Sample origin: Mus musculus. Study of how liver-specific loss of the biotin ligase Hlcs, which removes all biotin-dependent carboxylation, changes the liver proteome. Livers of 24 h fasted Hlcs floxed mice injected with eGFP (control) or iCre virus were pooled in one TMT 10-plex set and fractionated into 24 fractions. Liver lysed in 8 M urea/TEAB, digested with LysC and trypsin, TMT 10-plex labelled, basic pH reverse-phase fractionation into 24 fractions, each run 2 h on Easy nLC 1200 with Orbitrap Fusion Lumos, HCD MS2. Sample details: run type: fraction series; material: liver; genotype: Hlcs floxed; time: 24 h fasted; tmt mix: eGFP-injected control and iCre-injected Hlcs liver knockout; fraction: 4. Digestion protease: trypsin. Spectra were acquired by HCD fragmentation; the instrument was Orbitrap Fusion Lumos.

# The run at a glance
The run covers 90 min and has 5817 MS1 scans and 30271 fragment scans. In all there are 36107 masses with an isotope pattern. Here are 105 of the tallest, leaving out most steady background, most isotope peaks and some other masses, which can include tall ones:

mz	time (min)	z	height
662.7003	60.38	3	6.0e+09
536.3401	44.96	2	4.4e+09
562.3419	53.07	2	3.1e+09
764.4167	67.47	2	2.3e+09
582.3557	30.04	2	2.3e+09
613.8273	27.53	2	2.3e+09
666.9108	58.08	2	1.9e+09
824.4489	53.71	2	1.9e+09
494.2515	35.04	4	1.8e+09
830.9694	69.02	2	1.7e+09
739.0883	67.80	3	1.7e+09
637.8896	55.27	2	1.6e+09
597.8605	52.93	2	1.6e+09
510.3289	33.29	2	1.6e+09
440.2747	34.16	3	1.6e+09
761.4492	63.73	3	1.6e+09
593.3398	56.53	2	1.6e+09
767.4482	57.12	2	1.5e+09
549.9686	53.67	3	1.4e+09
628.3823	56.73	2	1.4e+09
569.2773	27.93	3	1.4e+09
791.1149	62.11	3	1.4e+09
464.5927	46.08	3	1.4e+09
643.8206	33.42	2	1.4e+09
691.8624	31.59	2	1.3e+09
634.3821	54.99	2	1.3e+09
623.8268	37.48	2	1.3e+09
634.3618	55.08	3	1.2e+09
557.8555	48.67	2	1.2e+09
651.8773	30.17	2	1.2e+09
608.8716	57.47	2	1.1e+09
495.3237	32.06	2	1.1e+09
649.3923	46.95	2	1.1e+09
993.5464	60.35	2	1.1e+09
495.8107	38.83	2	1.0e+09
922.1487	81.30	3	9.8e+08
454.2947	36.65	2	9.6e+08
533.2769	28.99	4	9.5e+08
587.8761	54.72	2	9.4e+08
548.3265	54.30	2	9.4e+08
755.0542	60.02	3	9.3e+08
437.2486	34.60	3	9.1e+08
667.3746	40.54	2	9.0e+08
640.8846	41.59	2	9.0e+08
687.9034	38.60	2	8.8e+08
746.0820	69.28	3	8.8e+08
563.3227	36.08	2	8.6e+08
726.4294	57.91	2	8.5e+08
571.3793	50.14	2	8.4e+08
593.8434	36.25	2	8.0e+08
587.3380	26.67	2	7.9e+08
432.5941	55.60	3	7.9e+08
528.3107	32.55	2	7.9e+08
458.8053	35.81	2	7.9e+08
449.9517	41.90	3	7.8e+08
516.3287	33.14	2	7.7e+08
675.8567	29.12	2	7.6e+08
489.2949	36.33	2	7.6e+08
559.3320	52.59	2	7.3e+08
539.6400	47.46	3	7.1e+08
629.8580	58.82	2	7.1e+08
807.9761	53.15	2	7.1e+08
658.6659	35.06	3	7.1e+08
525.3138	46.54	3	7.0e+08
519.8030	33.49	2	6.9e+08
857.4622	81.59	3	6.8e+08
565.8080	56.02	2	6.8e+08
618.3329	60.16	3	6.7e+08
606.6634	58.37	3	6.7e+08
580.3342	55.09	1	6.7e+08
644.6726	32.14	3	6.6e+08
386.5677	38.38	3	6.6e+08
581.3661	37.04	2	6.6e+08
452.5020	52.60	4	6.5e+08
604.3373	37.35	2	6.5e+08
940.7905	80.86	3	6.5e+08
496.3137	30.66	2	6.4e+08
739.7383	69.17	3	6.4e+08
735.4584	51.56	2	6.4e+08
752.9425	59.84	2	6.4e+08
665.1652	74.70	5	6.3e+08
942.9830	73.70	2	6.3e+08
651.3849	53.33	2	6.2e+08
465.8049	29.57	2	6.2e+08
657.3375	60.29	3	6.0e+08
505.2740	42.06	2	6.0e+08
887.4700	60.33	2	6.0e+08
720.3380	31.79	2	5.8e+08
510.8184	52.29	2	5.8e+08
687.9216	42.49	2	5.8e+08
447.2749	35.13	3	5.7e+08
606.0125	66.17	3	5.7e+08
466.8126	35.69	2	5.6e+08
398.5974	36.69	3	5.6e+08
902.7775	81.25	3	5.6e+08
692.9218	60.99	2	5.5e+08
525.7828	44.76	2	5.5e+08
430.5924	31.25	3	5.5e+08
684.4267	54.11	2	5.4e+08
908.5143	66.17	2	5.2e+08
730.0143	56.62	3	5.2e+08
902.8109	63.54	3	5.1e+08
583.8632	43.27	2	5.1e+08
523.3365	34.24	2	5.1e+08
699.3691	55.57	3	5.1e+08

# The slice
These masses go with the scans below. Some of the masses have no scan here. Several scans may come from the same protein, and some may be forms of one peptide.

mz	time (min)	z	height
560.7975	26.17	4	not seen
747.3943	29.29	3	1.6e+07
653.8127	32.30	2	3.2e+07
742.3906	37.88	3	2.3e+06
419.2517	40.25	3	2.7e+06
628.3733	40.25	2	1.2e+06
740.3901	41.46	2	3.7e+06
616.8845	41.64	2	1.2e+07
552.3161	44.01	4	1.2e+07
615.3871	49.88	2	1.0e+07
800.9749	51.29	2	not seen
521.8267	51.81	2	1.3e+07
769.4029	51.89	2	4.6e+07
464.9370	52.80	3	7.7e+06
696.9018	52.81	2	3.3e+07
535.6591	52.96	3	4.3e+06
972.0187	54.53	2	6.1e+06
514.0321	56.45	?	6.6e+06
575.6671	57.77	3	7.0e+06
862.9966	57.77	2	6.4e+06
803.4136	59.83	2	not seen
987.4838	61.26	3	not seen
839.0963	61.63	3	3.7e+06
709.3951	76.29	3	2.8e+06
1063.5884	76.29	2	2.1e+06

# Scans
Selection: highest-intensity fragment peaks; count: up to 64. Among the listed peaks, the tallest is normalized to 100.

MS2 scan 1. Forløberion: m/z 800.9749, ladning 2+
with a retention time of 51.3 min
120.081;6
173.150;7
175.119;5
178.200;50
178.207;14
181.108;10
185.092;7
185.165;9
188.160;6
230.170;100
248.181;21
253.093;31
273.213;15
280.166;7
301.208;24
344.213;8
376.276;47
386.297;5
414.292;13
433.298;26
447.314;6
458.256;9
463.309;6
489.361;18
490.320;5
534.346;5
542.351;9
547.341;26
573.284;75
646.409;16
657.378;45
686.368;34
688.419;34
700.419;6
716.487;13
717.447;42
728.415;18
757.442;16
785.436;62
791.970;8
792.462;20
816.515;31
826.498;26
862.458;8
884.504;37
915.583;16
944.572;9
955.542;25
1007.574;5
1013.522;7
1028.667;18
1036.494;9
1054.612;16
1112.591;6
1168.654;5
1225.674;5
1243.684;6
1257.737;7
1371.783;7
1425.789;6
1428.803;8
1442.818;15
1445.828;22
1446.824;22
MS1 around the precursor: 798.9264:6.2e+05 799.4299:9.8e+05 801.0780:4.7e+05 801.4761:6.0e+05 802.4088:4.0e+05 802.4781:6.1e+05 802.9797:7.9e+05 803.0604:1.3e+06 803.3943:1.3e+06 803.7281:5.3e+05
Call: [TMT6plex]-NNDLVVAVNGK[TMT6plex] (99%)
Fragment matches: y1 = 376.28; y2 = 433.30; y3 = 547.34; y4 = 646.41; y5 = 717.45; y6 = 816.52; y7 = 915.58; y8 = 1028.67; y10 = 1257.74; b1 = 344.21; b2 = 458.26; b3 = 573.28; b4 = 686.37; b5 = 785.44; b6 = 884.50; b7 = 955.54; b8 = 1054.61; b9 = 1168.65; b10 = 1225.67; y5-NH3 = 700.42; a5 = 757.44; precursor-H2O²⁺ = 791.97; precursor-NH3²⁺ = 792.46; tag ion = 230.17

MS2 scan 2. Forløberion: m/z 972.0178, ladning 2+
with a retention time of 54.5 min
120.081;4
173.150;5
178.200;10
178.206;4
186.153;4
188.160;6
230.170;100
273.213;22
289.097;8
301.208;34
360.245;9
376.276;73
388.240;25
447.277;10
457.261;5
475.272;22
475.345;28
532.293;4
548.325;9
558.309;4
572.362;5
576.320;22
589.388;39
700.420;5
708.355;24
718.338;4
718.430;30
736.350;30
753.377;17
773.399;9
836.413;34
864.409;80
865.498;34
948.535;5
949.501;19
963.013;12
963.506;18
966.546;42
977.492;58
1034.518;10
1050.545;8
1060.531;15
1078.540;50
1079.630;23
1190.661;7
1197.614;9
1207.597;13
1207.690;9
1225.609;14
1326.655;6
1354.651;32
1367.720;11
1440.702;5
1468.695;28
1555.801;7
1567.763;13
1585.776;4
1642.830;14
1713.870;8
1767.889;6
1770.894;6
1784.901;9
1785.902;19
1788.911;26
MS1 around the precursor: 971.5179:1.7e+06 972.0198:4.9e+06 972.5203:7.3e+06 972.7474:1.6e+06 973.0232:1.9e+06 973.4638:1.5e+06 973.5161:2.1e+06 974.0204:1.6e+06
Call: [TMT6plex]-ASSTC[Carbamidomethyl]QLTFENVK[TMT6plex] (99%)
Fragment matches: y1 = 376.28; y2 = 475.35; y3 = 589.39; y4 = 718.43; y5 = 865.50; y6 = 966.55; y7 = 1079.63; y8 = 1207.69; y9 = 1367.72; y11 = 1555.80; y12 = 1642.83; b1 = 301.21; b2 = 388.24; b3 = 475.27; b4 = 576.32; b5 = 736.35; b6 = 864.41; b7 = 977.49; b8 = 1078.54; b9 = 1225.61; b10 = 1354.65; b11 = 1468.70; b12 = 1567.76; y3-NH3 = 572.36; y4-H2O = 700.42; y6-H2O = 948.54; y8-NH3 = 1190.66; b3-H2O = 457.26; b4-H2O = 558.31; b5-H2O = 718.34; b8-H2O = 1060.53; b9-H2O = 1207.60; a1 = 273.21; a2 = 360.25; a3 = 447.28; a4 = 548.33; a5 = 708.36; a6 = 836.41; a7 = 949.50; a8 = 1050.55; a9 = 1197.61; a10 = 1326.66; a11 = 1440.70; precursor-H2O²⁺ = 963.01; precursor-NH3²⁺ = 963.51; int(C[Carbamidomethyl]Q) = 289.10; immonium F = 120.08; tag ion = 230.17

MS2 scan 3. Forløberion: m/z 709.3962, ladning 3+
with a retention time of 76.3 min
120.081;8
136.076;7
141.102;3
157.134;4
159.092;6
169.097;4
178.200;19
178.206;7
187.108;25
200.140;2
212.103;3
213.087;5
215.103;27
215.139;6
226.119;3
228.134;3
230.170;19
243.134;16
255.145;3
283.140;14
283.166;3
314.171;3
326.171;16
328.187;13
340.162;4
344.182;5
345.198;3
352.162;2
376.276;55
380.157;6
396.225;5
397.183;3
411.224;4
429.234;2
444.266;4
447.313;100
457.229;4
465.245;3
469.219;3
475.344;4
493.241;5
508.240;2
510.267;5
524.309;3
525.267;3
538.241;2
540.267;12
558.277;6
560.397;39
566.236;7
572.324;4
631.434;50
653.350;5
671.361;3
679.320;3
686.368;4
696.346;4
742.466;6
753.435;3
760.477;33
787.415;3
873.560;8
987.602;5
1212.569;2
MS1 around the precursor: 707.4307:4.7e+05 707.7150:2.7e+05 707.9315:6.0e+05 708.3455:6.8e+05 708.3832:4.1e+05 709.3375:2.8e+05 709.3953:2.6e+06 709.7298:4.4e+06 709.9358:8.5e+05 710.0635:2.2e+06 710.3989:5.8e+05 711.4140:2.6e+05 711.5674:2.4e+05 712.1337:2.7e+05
Call: DVLETLWGGPANLEAIAK[TMT6plex] (99%)
Fragment matches: y1 = 376.28; y2 = 447.31; y3 = 560.40; y4 = 631.43; y5 = 760.48; y6 = 873.56; y7 = 987.60; b2 = 215.10; b3 = 328.19; b4 = 457.23; b5 = 558.28; b6 = 671.36; y5-H2O = 742.47; b5-H2O = 540.27; b6-H2O = 653.35; a2 = 187.11; a4 = 429.23; int(PA-CO) = 141.10; int(PA) = 169.10; int(NL-CO) = 200.14; int(GGP) = 212.10; int(TL) = 215.14; int(GPA) = 226.12; int(NL) = 228.13; int(LE) = 243.13; int(PAN) = 283.14; int(LEA) = 314.17; int(LET-H2O) = 326.17; int(GPAN) = 340.16; int(LET) = 344.18; int(PANL) = 396.23; int(PANLE) = 525.27; immonium W = 159.09; tag ion = 230.17

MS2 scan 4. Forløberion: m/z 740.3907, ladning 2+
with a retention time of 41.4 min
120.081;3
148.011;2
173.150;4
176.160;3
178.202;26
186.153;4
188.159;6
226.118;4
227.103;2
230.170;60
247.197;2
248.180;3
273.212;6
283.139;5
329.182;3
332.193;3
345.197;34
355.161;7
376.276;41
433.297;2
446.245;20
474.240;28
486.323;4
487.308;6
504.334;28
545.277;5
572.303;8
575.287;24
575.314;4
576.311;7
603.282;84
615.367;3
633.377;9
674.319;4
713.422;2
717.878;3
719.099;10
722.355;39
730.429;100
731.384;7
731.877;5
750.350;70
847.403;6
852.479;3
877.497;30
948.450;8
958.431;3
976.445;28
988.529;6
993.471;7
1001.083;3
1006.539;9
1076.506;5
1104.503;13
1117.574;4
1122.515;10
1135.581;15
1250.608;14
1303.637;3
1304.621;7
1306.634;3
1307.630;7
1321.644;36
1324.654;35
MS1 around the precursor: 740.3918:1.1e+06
Call: [TMT6plex]-DEEFPEQK[TMT6plex] (99%)
Fragment matches: y1 = 376.28; y2 = 504.33; y3 = 633.38; y4 = 730.43; y5 = 877.50; y6 = 1006.54; y7 = 1135.58; b1 = 345.20; b2 = 474.24; b3 = 603.28; b4 = 750.35; b5 = 847.40; b6 = 976.45; b7 = 1104.50; y2-H2O = 486.32; y2-NH3 = 487.31; y3-H2O = 615.37; y6-H2O = 988.53; y7-H2O = 1117.57; b6-H2O = 958.43; a2 = 446.25; a3 = 575.29; a4 = 722.36; a6 = 948.45; a7 = 1076.51; precursor-H2O²⁺ = 731.38; precursor-NH3²⁺ = 731.88; int(PE) = 227.10; int(PEQ) = 355.16; immonium F = 120.08; tag ion = 230.17

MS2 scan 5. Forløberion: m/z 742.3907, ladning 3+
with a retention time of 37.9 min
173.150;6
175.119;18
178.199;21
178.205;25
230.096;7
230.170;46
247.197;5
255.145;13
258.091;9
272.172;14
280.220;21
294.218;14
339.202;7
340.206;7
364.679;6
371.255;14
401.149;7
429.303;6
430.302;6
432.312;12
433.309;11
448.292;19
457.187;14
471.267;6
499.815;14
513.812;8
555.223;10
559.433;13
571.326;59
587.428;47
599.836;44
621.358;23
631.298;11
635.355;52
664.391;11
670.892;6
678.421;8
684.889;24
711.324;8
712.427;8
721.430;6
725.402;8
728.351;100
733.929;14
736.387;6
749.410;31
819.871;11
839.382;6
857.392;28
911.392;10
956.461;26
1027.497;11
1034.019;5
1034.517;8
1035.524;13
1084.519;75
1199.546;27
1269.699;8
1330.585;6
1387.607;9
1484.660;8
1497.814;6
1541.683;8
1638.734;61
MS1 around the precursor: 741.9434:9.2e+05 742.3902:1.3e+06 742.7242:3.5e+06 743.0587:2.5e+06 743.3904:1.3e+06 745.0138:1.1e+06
Call: [TMT6plex]-K[TMT6plex]PGPGMN[Deamidated]GAVEPC[Carbamidomethyl]AQPR (99%)
Fragment matches: y1 = 175.12; y2 = 272.17; y4 = 471.27; y5 = 631.30; y6 = 728.35; y6²⁺ = 364.68; y7 = 857.39; y8 = 956.46; y9 = 1027.50; y10 = 1084.52; y11 = 1199.55; y12 = 1330.59; y13 = 1387.61; y14 = 1484.66; y15 = 1541.68; y16 = 1638.73; y16²⁺ = 819.87; b1 = 587.43; b1²⁺ = 294.22; b3²⁺ = 371.26; b5²⁺ = 448.29; b6²⁺ = 513.81; b7²⁺ = 571.33; b8²⁺ = 599.84; b9 = 1269.70; b9²⁺ = 635.36; b10²⁺ = 684.89; b11 = 1497.81; b11²⁺ = 749.41; y2-NH3 = 255.15; y6-NH3 = 711.32; y7-H2O = 839.38; a1 = 559.43; precursor-H2O³⁺ = 736.39; int(PC[Carbamidomethyl]-CO) = 230.10; int(PC[Carbamidomethyl]) = 258.09; int(PGMN[Deamidated]) = 401.15; int(PC[Carbamidomethyl]AQ) = 457.19; int(PGPGMN[Deamidated]) = 555.22; tag ion = 230.17

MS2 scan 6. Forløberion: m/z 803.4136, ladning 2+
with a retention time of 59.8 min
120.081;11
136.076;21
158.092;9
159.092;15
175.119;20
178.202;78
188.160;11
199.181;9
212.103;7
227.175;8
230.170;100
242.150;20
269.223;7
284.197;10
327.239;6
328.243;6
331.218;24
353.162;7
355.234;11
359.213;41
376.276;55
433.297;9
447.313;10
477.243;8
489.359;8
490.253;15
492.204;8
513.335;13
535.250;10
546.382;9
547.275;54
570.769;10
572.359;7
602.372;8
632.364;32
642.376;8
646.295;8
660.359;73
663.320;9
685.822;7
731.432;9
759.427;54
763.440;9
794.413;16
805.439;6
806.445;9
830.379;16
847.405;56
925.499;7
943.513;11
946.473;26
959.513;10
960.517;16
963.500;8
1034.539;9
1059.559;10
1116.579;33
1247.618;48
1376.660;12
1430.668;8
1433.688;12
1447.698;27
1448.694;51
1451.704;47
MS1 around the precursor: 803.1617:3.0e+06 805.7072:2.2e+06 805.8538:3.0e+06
Call: [TMT6plex]-EMGIVPSWGGTSR (99%)
Fragment matches: y1 = 175.12; y5 = 477.24; y6 = 663.32; y8 = 847.41; y9 = 946.47; y10 = 1059.56; y11 = 1116.58; y12 = 1247.62; b1 = 359.21; b2 = 490.25; b3 = 547.28; b4 = 660.36; b5 = 759.43; b7 = 943.51; y1-NH3 = 158.09; y6-NH3 = 646.30; y8-NH3 = 830.38; b7-H2O = 925.50; a1 = 331.22; a4 = 632.36; a5 = 731.43; precursor-H2O²⁺ = 794.41; immonium W = 159.09; tag ion = 230.17

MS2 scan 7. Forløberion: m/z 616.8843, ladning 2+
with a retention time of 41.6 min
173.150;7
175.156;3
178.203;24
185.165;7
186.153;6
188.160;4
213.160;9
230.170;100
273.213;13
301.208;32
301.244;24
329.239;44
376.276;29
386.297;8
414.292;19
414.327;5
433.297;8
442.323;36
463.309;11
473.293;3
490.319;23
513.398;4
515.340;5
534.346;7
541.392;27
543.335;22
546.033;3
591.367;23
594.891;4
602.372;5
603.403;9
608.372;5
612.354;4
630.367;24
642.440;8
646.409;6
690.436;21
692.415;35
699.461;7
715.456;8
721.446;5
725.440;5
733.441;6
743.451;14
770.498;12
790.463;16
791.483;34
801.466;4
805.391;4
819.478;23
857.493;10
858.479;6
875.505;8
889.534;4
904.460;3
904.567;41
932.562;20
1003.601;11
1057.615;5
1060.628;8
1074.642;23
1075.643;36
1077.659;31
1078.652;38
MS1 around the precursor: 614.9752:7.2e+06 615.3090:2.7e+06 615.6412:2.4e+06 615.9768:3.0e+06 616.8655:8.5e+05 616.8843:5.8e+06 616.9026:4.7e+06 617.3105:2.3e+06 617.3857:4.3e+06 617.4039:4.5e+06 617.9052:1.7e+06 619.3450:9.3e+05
Call: [TMT6plex]-AIESINK[TMT6plex] (90%) / [TMT6plex]-ALESLNK[TMT6plex] (10%)
Fragment matches (top candidate): y1 = 376.28; y2 = 490.32; y3 = 603.40; y4 = 690.44; y5 = 819.48; y6 = 932.56; b1 = 301.21; b2 = 414.29; b3 = 543.34; b4 = 630.37; b5 = 743.45; b6 = 857.49; y2-NH3 = 473.29; y5-H2O = 801.47; b4-H2O = 612.35; b5-H2O = 725.44; a1 = 273.21; a2 = 386.30; a3 = 515.34; a4 = 602.37; a5 = 715.46; precursor-NH3²⁺ = 608.37; tag ion = 230.17
Another precursor seems to contribute: [TMT6plex]-VIVTGASK[TMT6plex] (2+), giving b2 = 442.32; y2 = 463.31; y3 = 534.35; b3 = 541.39; y4 = 591.37; b4 = 642.44; y5 = 692.42; b5 = 699.46; b6 = 770.50; y6 = 791.48; y7 = 904.57

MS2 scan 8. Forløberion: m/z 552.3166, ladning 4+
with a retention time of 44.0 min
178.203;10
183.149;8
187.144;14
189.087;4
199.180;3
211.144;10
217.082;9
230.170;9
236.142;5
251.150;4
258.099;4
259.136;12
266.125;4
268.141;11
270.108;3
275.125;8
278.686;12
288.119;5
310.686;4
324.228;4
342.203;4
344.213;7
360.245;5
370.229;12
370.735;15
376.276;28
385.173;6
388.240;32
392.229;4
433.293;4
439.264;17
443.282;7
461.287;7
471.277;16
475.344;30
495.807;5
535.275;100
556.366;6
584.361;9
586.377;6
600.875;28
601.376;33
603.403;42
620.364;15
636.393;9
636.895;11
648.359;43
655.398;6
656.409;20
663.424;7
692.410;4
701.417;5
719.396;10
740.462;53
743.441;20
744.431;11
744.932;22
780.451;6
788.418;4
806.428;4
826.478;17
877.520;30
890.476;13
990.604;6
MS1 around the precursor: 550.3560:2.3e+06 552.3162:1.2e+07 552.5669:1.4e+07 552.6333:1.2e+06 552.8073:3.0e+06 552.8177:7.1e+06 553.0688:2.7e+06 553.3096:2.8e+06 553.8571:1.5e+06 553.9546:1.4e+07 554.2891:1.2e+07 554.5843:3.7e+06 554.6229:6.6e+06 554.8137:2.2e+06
Call: [TMT6plex]-GTM[Oxidation]IASEAPLLHHQVK[TMT6plex] (99%)
Fragment matches: y1 = 376.28; y2 = 475.34; y3 = 603.40; y4 = 740.46; y4²⁺ = 370.74; y5 = 877.52; y5²⁺ = 439.26; y6 = 990.60; y6²⁺ = 495.81; y8²⁺ = 600.88; y9²⁺ = 636.39; y11²⁺ = 744.43; b2 = 388.24; b3 = 535.28; b4 = 648.36; b5 = 719.40; b6 = 806.43; y3-NH3 = 586.38; b2-H2O = 370.23; b3-CH4SO = 471.28; b4-CH4SO = 584.36; b5-CH4SO = 655.40; b6-H2O = 788.42; a2 = 360.25; a4 = 620.36; int(PL-CO) = 183.15; int(SE-CO) = 189.09; int(PL) = 211.14; int(SE) = 217.08; int(LH) = 251.15; int(HQ) = 266.13; int(ASE-H2O) = 270.11; int(HH) = 275.13; int(ASE) = 288.12; int(PLL) = 324.23; int(SEAP) = 385.17; int(PLLH) = 461.29; tag ion = 230.17; y8²⁺ iso1 = 601.38; y9²⁺ iso1 = 636.90

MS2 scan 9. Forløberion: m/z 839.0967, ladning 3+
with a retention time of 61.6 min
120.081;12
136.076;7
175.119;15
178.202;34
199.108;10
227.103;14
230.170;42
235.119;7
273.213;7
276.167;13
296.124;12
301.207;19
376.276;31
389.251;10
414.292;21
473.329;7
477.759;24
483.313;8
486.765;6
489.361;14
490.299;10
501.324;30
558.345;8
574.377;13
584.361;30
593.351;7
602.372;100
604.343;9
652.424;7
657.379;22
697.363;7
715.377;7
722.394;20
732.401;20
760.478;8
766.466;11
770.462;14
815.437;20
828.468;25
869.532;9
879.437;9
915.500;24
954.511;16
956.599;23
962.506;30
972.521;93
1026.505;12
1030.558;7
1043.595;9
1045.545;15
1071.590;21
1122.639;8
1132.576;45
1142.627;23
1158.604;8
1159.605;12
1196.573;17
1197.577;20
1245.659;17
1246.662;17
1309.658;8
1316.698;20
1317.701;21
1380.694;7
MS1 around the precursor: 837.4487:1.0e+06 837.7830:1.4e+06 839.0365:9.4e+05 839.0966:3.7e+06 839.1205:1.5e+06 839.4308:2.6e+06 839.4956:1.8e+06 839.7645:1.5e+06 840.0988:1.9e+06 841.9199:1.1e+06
Call: [TMT6plex]-ALSTPESGVALSM[Oxidation]FM[Oxidation]QNTLTR (99%)
Fragment matches: y1 = 175.12; y2 = 276.17; y3 = 389.25; y4 = 490.30; y5 = 604.34; y6 = 732.40; y7 = 879.44; y8 = 1026.51; b1 = 301.21; b2 = 414.29; b3 = 501.32; b4 = 602.37; b6 = 828.47; b7 = 915.50; b8 = 972.52; b9 = 1071.59; b10 = 1142.63; y6-NH3 = 715.38; y7-CH4SO = 815.44; y8-CH4SO = 962.51; y10-CH4SO = 1196.57; y11-CH4SO = 1309.66; y12-CH4SO = 1380.69; b3-H2O = 483.31; b4-H2O = 584.36; b8-H2O = 954.51; a1 = 273.21; a3 = 473.33; a4 = 574.38; a9 = 1043.60; int(TP) = 199.11; int(PE) = 227.10; immonium F = 120.08; tag ion = 230.17; y10-CH4SO iso1 = 1197.58
Another precursor seems to contribute: [TMT6plex]-YSLEPVAAELK[TMT6plex] (2+), giving y1 = 376.28; y2 = 489.36; b3 = 593.35; b4 = 722.39; y5 = 760.48; y7 = 956.60

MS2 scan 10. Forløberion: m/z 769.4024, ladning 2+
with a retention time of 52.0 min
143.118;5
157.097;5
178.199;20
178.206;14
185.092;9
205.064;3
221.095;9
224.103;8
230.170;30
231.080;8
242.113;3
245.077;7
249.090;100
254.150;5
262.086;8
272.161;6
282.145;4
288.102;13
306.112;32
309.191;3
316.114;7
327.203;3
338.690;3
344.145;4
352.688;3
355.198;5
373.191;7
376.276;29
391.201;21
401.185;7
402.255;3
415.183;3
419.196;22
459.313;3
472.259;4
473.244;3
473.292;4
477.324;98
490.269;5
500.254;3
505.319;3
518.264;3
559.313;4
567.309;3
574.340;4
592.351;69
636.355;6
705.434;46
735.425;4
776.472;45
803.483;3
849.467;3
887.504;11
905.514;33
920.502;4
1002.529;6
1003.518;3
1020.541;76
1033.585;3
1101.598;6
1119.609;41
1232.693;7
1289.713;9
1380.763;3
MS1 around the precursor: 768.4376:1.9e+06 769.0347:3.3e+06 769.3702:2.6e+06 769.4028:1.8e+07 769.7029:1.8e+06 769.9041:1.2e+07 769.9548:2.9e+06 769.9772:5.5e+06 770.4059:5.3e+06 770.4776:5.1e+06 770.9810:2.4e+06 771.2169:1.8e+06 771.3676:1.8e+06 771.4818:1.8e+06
Call: M[Oxidation]TGLVDEAIDTK[TMT6plex] (99%)
Fragment matches: y1 = 376.28; y2 = 477.32; y3 = 592.35; y4 = 705.43; y5 = 776.47; y6 = 905.51; y7 = 1020.54; y8 = 1119.61; y9 = 1232.69; y10 = 1289.71; b2 = 249.09; b3 = 306.11; b4 = 419.20; b5 = 518.26; y2-H2O = 459.31; y3-H2O = 574.34; y6-H2O = 887.50; y7-H2O = 1002.53; y7-NH3 = 1003.52; y8-H2O = 1101.60; y10-H2O²⁺ = 636.36; b2-CH4SO = 185.09; b2-H2O = 231.08; b3-CH4SO = 242.11; b3-H2O = 288.10; b4-CH4SO = 355.20; b4-H2O = 401.19; b5-H2O = 500.25; a2 = 221.10; a4 = 391.20; a5 = 490.27; int(DE) = 245.08; int(TGL-H2O) = 254.15; int(TGL) = 272.16; int(DEA) = 316.11; int(VDE) = 344.15; int(VDEA) = 415.18; tag ion = 230.17

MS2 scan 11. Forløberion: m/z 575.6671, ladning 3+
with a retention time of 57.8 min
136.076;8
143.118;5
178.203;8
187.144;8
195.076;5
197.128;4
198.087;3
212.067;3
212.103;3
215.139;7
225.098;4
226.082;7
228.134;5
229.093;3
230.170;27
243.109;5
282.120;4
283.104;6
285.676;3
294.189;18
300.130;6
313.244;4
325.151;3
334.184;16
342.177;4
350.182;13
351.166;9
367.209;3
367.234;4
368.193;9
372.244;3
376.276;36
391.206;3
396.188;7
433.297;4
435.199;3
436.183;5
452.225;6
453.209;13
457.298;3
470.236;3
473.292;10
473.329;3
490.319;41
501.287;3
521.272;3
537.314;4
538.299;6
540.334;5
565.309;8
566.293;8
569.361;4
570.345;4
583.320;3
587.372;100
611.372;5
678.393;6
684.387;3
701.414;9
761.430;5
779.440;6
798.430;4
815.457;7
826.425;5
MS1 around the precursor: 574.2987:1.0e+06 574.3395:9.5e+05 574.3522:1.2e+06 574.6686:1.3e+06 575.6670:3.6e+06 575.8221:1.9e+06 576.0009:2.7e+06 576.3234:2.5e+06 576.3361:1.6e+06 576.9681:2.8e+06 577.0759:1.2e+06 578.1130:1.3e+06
Call: QNGIGILTLNNPNK[TMT6plex] (99%)
Fragment matches: y1 = 376.28; y2 = 490.32; y3 = 587.37; y3²⁺ = 294.19; y4 = 701.41; y5 = 815.46; b2 = 243.11; b3 = 300.13; b5 = 470.24; b6 = 583.32; y2-NH3 = 473.29; y3-H2O = 569.36; y3-NH3 = 570.35; y3-NH3²⁺ = 285.68; y4-NH3 = 684.39; y5-NH3 = 798.43; b2-H2O = 225.10; b2-NH3 = 226.08; b3-H2O = 282.12; b3-NH3 = 283.10; b4-NH3 = 396.19; b5-H2O = 452.23; b5-NH3 = 453.21; b6-H2O = 565.31; b6-NH3 = 566.29; b7-H2O = 678.39; b8-H2O = 779.44; int(LT-CO) = 187.14; int(LT-H2O) = 197.13; int(NP) = 212.10; int(LT) = 215.14; int(LN) = 228.13; int(NN) = 229.09; int(LNN) = 342.18; tag ion = 230.17

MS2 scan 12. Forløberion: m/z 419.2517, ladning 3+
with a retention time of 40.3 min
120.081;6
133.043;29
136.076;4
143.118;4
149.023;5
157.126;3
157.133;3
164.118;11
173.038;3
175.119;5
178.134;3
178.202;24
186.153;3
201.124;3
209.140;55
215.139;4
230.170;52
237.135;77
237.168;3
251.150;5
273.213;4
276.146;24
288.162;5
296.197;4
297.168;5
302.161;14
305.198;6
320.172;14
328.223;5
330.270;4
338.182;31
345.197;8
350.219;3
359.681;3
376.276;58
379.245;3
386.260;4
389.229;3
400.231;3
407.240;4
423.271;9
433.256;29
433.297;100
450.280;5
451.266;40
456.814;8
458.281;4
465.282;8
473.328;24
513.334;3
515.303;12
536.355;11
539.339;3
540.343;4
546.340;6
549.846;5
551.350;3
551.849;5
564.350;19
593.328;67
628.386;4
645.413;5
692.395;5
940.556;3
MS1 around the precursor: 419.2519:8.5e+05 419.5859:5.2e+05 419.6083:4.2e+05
Call: HVTLLVC[Carbamidomethyl]GK[TMT6plex] (99%)
Fragment matches: y1 = 376.28; y2 = 433.30; y3 = 593.33; y3²⁺ = 297.17; y4 = 692.40; b2 = 237.14; b3 = 338.18; b4 = 451.27; b5 = 564.35; b3-H2O = 320.17; b4-H2O = 433.26; b5-H2O = 546.34; b6-H2O = 645.41; a2 = 209.14; a4 = 423.27; a5 = 536.36; int(VT) = 201.12; int(TL) = 215.14; int(TLL) = 328.22; immonium C(cam) = 133.04; tag ion = 230.17

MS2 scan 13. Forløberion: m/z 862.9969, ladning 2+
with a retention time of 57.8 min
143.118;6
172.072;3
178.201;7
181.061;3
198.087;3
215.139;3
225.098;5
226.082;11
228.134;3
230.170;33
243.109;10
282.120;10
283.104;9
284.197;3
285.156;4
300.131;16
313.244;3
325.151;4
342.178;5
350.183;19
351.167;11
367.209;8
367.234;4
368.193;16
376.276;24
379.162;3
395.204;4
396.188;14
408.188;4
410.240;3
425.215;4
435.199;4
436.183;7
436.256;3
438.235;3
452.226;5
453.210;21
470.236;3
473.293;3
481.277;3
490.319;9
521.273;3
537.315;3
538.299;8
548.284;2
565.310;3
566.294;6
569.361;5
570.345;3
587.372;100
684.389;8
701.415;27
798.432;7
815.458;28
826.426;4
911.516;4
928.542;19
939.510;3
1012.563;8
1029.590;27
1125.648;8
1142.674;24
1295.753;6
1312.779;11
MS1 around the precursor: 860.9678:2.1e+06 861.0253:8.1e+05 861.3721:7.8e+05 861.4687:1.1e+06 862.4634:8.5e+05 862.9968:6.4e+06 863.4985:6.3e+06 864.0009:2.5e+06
Same neutral mass as scan 11, in a different charge state and at about the same time. The peaks in common include that scan's b2, b3, b5, y1, y2, y3, y4 and y5.
Call: QNGIGILTLNNPNK[TMT6plex] (99%)
Fragment matches: y1 = 376.28; y2 = 490.32; y3 = 587.37; y4 = 701.42; y5 = 815.46; y6 = 928.54; y7 = 1029.59; y8 = 1142.67; y10 = 1312.78; b2 = 243.11; b3 = 300.13; b5 = 470.24; y2-NH3 = 473.29; y3-H2O = 569.36; y3-NH3 = 570.35; y4-NH3 = 684.39; y5-NH3 = 798.43; y6-NH3 = 911.52; y7-NH3 = 1012.56; y8-NH3 = 1125.65; y10-NH3 = 1295.75; b2-H2O = 225.10; b2-NH3 = 226.08; b3-H2O = 282.12; b3-NH3 = 283.10; b4-H2O = 395.20; b4-NH3 = 396.19; b5-H2O = 452.23; b5-NH3 = 453.21; b6-H2O = 565.31; b6-NH3 = 566.29; int(NG) = 172.07; int(LT) = 215.14; int(LN) = 228.13; int(IGI) = 284.20; int(NGI) = 285.16; int(LNN) = 342.18; tag ion = 230.17

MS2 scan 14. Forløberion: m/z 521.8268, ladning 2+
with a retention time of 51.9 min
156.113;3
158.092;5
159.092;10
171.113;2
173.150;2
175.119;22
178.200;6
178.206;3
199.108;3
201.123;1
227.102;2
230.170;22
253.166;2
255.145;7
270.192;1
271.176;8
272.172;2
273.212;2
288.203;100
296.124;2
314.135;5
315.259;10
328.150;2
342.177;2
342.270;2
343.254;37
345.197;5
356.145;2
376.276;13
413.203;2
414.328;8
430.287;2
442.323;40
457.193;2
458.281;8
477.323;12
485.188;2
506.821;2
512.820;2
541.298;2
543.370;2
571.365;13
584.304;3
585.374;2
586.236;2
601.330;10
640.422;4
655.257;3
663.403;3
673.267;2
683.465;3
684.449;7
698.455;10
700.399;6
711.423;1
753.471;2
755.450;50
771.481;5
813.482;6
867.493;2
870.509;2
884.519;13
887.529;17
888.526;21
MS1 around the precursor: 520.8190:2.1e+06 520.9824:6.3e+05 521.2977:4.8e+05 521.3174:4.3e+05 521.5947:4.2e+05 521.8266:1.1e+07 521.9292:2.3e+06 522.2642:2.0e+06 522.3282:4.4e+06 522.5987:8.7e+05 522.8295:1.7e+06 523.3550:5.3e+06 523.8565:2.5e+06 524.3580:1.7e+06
Call: [TMT6plex]-LVPTDLR (95%)
Fragment matches: y1 = 175.12; y2 = 288.20; y5 = 601.33; y6 = 700.40; b1 = 343.25; b2 = 442.32; b4 = 640.42; b5 = 755.45; y1-NH3 = 158.09; y2-H2O = 270.19; y2-NH3 = 271.18; y5-NH3 = 584.30; a1 = 315.26; a2 = 414.33; precursor-H2O²⁺ = 512.82; int(PT-CO) = 171.11; int(PT) = 199.11; int(PTD-H2O) = 296.12; int(PTD) = 314.14; int(VPTD) = 413.20; tag ion = 230.17

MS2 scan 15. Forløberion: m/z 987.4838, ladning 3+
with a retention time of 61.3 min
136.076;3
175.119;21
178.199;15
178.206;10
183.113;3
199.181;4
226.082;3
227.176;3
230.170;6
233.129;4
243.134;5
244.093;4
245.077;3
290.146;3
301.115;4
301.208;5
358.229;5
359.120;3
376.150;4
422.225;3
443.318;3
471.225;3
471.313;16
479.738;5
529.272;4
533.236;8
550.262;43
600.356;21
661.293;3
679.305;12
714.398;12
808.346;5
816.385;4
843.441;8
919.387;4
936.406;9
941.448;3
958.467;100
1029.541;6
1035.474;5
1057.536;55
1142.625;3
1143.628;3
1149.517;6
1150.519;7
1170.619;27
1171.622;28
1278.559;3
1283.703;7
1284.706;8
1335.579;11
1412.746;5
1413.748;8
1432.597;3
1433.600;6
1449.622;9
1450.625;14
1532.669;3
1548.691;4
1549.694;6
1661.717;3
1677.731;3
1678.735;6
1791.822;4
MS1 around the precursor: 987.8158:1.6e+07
Call: [TMT6plex]-AGLENEDVIIEVNGENVQEEPYDR (99%)
Fragment matches: y1 = 175.12; y2 = 290.15; y4 = 550.26; y5 = 679.31; y6 = 808.35; y7 = 936.41; y8 = 1035.47; y9 = 1149.52; y10 = 1278.56; y11 = 1335.58; y12 = 1449.62; y13 = 1548.69; y14 = 1677.73; b1 = 301.21; b2 = 358.23; b3 = 471.31; b4 = 600.36; b5 = 714.40; b6 = 843.44; b7 = 958.47; b8 = 1057.54; b9 = 1170.62; b10 = 1283.70; b11 = 1412.75; y4-NH3 = 533.24; y5-H2O = 661.29; y7-NH3 = 919.39; y12-NH3 = 1432.60; b7-NH3 = 941.45; a3 = 443.32; a8 = 1029.54; a9 = 1142.63; int(II-CO) = 199.18; int(EN-H2O) = 226.08; int(II) = 227.18; int(LE) = 243.13; int(EN) = 244.09; int(ED) = 245.08; int(NGE) = 301.12; int(NED) = 359.12; int(PYD) = 376.15; immonium Y = 136.08; tag ion = 230.17; a9 iso1 = 1143.63; y9 iso1 = 1150.52; b9 iso1 = 1171.62; b10 iso1 = 1284.71; b11 iso1 = 1413.75; y12 iso1 = 1450.63; y13 iso1 = 1549.69; y14 iso1 = 1678.74

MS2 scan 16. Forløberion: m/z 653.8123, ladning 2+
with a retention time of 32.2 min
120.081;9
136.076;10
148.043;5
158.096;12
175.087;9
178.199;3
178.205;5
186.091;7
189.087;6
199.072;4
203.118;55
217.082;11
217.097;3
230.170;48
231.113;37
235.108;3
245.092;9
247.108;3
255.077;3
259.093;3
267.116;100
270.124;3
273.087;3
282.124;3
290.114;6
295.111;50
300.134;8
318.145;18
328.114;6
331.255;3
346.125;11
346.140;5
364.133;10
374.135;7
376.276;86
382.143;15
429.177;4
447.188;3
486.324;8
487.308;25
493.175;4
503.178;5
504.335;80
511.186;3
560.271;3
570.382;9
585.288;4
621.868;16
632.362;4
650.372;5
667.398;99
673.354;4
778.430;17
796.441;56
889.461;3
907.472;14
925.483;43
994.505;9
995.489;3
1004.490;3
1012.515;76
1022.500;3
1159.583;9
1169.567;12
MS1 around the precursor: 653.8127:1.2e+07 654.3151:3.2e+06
Call: M[Oxidation]FSEEYQK[TMT6plex] (99%)
Fragment matches: y1 = 376.28; y2 = 504.34; y3 = 667.40; y4 = 796.44; y5 = 925.48; y6 = 1012.52; y7 = 1159.58; b2 = 295.11; b3 = 382.14; b4 = 511.19; y2-H2O = 486.32; y2-NH3 = 487.31; y3-NH3 = 650.37; y4-H2O = 778.43; y5-H2O = 907.47; y6-H2O = 994.51; y6-NH3 = 995.49; b2-CH4SO = 231.11; b3-CH4SO = 318.15; b3-H2O = 364.13; b4-CH4SO = 447.19; b4-H2O = 493.18; a2 = 267.12; int(SE-CO) = 189.09; int(SE-H2O) = 199.07; int(SE) = 217.08; int(FS-H2O) = 217.10; int(FS) = 235.11; int(EE) = 259.09; int(SEE-H2O) = 328.11; int(SEE) = 346.13; immonium F = 120.08; immonium Y = 136.08; tag ion = 230.17

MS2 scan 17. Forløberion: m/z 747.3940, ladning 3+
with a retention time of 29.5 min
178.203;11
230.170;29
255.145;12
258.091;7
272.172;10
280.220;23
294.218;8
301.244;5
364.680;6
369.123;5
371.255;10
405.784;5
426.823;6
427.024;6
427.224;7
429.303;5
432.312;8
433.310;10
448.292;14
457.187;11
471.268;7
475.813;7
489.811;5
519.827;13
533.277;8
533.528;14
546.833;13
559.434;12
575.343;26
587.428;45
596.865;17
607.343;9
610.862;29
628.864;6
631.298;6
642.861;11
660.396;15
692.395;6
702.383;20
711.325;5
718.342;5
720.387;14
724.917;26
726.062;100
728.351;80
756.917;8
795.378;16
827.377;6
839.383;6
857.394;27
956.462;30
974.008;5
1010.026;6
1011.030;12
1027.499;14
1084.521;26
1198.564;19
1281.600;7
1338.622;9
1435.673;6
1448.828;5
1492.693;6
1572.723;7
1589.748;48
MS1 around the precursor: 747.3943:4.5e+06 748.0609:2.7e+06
Relative to scan 5, the neutral mass is about 15.01 Da heavier. Recurring here: that scan's y4, y5, y6, y6²⁺, y7, y8, y9 and y10. Shifted by that mass, divided by the ion's charge: scan 5's b8²⁺ to 607.34, b9²⁺ to 642.86, b10²⁺ to 692.40, b11²⁺ to 756.92, y16²⁺ to 827.38.
Call: [TMT6plex]-K[TMT6plex]PGPGM[Oxidation]NGAVEPC[Carbamidomethyl]AQPR (99%)
Fragment matches: y2 = 272.17; y4 = 471.27; y5 = 631.30; y6 = 728.35; y6²⁺ = 364.68; y7 = 857.39; y8 = 956.46; y9 = 1027.50; y10 = 1084.52; y11 = 1198.56; y16²⁺ = 827.38; b1 = 587.43; b1²⁺ = 294.22; b3²⁺ = 371.26; b5²⁺ = 448.29; b8²⁺ = 607.34; b9²⁺ = 642.86; b10²⁺ = 692.40; b11²⁺ = 756.92; y2-NH3 = 255.15; y6-NH3 = 711.33; y7-H2O = 839.38; y12-CH4SO = 1281.60; y13-CH4SO = 1338.62; y14-CH4SO = 1435.67; y15-CH4SO = 1492.69; y16-CH4SO = 1589.75; y16-CH4SO²⁺ = 795.38; b11-CH4SO = 1448.83; a1 = 559.43; precursor-CH4SO³⁺ = 726.06; int(PC[Carbamidomethyl]AQ) = 457.19; tag ion = 230.17

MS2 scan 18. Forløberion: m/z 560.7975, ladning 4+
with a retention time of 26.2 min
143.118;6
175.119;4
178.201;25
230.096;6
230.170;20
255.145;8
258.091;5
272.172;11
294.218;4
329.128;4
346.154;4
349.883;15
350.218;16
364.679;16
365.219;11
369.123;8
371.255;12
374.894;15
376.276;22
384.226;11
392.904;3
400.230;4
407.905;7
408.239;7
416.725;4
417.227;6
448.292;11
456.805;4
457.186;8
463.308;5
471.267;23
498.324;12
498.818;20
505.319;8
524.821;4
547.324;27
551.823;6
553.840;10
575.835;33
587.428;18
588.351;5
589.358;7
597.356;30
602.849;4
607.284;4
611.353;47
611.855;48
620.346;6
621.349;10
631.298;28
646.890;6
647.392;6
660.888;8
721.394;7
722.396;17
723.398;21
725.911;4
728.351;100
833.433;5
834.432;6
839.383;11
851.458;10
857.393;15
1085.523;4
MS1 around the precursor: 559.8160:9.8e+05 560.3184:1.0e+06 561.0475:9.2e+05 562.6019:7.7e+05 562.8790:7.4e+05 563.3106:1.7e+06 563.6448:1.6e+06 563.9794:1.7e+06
Same neutral mass as scan 17, at another charge, but 3 min earlier. Recurring here: scan 17's b3²⁺, b5²⁺, y2, y4, y5, y6, y6²⁺ and y7.
Call: [TMT6plex]-K[TMT6plex]PGPGM[Oxidation]NGAVEPC[Carbamidomethyl]AQPR (99%)
Fragment matches: y1 = 175.12; y2 = 272.17; y3 = 400.23; y4 = 471.27; y5 = 631.30; y6 = 728.35; y6²⁺ = 364.68; y7 = 857.39; b1 = 587.43; b1²⁺ = 294.22; b3²⁺ = 371.26; b5²⁺ = 448.29; y2-NH3 = 255.15; y7-H2O = 839.38; int(PC[Carbamidomethyl]A) = 329.13; int(PC[Carbamidomethyl]AQ) = 457.19; tag ion = 230.17

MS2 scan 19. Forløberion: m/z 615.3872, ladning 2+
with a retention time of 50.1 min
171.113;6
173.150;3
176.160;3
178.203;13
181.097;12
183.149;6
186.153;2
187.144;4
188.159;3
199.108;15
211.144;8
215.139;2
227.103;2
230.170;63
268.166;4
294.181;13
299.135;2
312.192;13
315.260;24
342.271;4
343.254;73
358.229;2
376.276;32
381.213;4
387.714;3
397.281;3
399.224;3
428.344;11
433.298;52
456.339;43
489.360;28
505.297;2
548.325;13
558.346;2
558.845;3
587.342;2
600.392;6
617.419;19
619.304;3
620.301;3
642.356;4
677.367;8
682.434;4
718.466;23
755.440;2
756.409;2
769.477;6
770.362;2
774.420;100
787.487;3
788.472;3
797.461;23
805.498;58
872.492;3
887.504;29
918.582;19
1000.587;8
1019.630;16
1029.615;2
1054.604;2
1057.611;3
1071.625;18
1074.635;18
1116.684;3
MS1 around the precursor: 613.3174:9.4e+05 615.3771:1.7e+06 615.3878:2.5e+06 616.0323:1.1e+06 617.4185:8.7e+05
Call: IPTISTQLK[TMT6plex] (99%)
Fragment matches: y1 = 376.28; y2 = 489.36; y3 = 617.42; y4 = 718.47; y5 = 805.50; y6 = 918.58; y7 = 1019.63; y8 = 1116.68; y8²⁺ = 558.85; b2 = 211.14; b3 = 312.19; y3-NH3 = 600.39; y5-H2O = 787.49; y5-NH3 = 788.47; b3-H2O = 294.18; a2 = 183.15; int(PTIS) = 399.22; tag ion = 230.17

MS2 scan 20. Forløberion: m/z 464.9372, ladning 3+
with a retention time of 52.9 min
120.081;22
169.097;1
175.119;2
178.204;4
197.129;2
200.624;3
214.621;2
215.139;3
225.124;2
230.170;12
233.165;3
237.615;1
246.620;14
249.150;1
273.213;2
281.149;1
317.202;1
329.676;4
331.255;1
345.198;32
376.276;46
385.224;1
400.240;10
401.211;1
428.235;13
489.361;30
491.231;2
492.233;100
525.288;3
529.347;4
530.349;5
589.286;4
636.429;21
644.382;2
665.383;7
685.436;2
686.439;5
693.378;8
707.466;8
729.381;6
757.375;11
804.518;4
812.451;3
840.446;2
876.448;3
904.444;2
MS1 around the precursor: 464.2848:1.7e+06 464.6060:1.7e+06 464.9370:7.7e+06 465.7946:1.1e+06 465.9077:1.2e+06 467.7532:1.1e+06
Call: [TMT6plex]-DM[Oxidation]PPAFIK[TMT6plex] (99%)
Fragment matches: y1 = 376.28; y2 = 489.36; y3 = 636.43; y4 = 707.47; y5 = 804.52; b1 = 345.20; b2 = 492.23; b3 = 589.29; b5 = 757.38; b6 = 904.44; b2-CH4SO = 428.24; b3-CH4SO = 525.29; b5-CH4SO = 693.38; b6-CH4SO = 840.45; a1 = 317.20; a5 = 729.38; a6 = 876.45; int(PA) = 169.10; immonium F = 120.08; tag ion = 230.17

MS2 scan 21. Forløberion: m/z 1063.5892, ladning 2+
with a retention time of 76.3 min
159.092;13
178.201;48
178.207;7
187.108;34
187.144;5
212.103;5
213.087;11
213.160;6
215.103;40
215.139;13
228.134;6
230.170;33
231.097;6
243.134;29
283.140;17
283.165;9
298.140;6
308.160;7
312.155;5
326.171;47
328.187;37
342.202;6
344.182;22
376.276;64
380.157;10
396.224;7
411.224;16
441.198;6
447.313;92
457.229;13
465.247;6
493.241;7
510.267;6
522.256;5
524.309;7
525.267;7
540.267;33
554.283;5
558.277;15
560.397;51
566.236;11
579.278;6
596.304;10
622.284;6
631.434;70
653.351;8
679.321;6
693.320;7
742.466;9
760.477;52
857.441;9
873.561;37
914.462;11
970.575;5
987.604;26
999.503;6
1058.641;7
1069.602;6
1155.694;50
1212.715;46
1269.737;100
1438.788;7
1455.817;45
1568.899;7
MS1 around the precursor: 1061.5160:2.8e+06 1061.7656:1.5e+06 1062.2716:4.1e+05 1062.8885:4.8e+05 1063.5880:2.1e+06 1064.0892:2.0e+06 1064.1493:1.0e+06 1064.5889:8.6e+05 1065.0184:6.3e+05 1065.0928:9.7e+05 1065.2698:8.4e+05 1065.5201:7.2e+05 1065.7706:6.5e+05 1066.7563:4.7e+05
Same neutral mass as scan 3, at another charge and at about the same time. The peaks in common include that scan's b5, y1, y2, y3, y4, y5, y6 and y7.
Call: DVLETLWGGPANLEAIAK[TMT6plex] (99%)
Fragment matches: y1 = 376.28; y2 = 447.31; y3 = 560.40; y4 = 631.43; y5 = 760.48; y6 = 873.56; y7 = 987.60; y8 = 1058.64; y9 = 1155.69; y10 = 1212.72; y11 = 1269.74; y12 = 1455.82; y13 = 1568.90; b2 = 215.10; b3 = 328.19; b4 = 457.23; b5 = 558.28; b7 = 857.44; b8 = 914.46; y5-H2O = 742.47; y7-NH3 = 970.58; y12-NH3 = 1438.79; b5-H2O = 540.27; b6-H2O = 653.35; a2 = 187.11; int(TL-CO) = 187.14; int(GGP) = 212.10; int(ET-H2O) = 213.09; int(VL) = 213.16; int(TL) = 215.14; int(NL) = 228.13; int(ET) = 231.10; int(LE) = 243.13; int(PAN) = 283.14; int(LET-H2O) = 326.17; int(VLE) = 342.20; int(LET) = 344.18; int(PANL) = 396.22; int(PANLE) = 525.27; int(PANLEA) = 596.30; immonium W = 159.09; tag ion = 230.17

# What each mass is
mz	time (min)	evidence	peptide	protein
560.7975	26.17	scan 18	[TMT6plex]-K[TMT6plex]PGPGM[Oxidation]NGAVEPC[Carbamidomethyl]AQPR	Pdzk1
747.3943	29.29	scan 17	[TMT6plex]-K[TMT6plex]PGPGM[Oxidation]NGAVEPC[Carbamidomethyl]AQPR	Pdzk1
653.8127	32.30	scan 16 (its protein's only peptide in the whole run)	M[Oxidation]FSEEYQK[TMT6plex]	Gusb (rests on one peptide)
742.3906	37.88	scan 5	[TMT6plex]-K[TMT6plex]PGPGMN[Deamidated]GAVEPC[Carbamidomethyl]AQPR	Pdzk1
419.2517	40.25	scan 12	HVTLLVC[Carbamidomethyl]GK[TMT6plex]	Pdzk1
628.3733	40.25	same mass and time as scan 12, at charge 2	HVTLLVC[Carbamidomethyl]GK[TMT6plex]	Pdzk1
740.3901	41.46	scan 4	[TMT6plex]-DEEFPEQK[TMT6plex]	Vcl
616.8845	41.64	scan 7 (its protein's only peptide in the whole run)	[TMT6plex]-AIESINK[TMT6plex]	Cpb2 (or a close relative) (rests on one peptide)
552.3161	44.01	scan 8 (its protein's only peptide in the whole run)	[TMT6plex]-GTM[Oxidation]IASEAPLLHHQVK[TMT6plex]	Mrpl24 (rests on one peptide)
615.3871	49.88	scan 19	IPTISTQLK[TMT6plex]	Vcl
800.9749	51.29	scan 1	[TMT6plex]-NNDLVVAVNGK[TMT6plex]	Pdzk1
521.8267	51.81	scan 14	[TMT6plex]-LVPTDLR	Nudt14
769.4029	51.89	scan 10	M[Oxidation]TGLVDEAIDTK[TMT6plex]	Vcl
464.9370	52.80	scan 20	[TMT6plex]-DM[Oxidation]PPAFIK[TMT6plex]	Vcl
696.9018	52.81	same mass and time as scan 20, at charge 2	[TMT6plex]-DM[Oxidation]PPAFIK[TMT6plex]	Vcl
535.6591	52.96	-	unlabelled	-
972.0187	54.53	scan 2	[TMT6plex]-ASSTC[Carbamidomethyl]QLTFENVK[TMT6plex]	Acadsb
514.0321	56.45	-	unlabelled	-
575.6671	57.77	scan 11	QNGIGILTLNNPNK[TMT6plex]	Echdc1
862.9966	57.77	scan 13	QNGIGILTLNNPNK[TMT6plex]	Echdc1
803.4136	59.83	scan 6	[TMT6plex]-EMGIVPSWGGTSR	Echdc1
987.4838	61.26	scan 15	[TMT6plex]-AGLENEDVIIEVNGENVQEEPYDR	Pdzk1
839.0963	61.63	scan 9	[TMT6plex]-ALSTPESGVALSM[Oxidation]FM[Oxidation]QNTLTR	Echdc1
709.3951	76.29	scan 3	DVLETLWGGPANLEAIAK[TMT6plex]	Echdc1
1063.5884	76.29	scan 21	DVLETLWGGPANLEAIAK[TMT6plex]	Echdc1

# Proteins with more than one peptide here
- Scans 1, 5, 12, 15, 17 and 18: 4 peptides of Na(+)/H(+) exchange regulatory cofactor NHE-RF3 (Pdzk1, Q9JIL4). These scans cover residues 118-134, 284-294, 415-438 and 449-457 of its 519 residues.
- Scans 3, 6, 9, 11, 13 and 21: 4 peptides of Ethylmalonyl-CoA decarboxylase (Echdc1, Q9D9V3). These scans cover residues 76-89, 137-157, 201-213 and 299-316 of its 322 residues.
- Scans 4, 10, 19 and 20: 4 peptides of Vinculin (Vcl, Q64727). These scans cover residues 73-80, 709-720, 882-889 and 988-996 of its 1066 residues.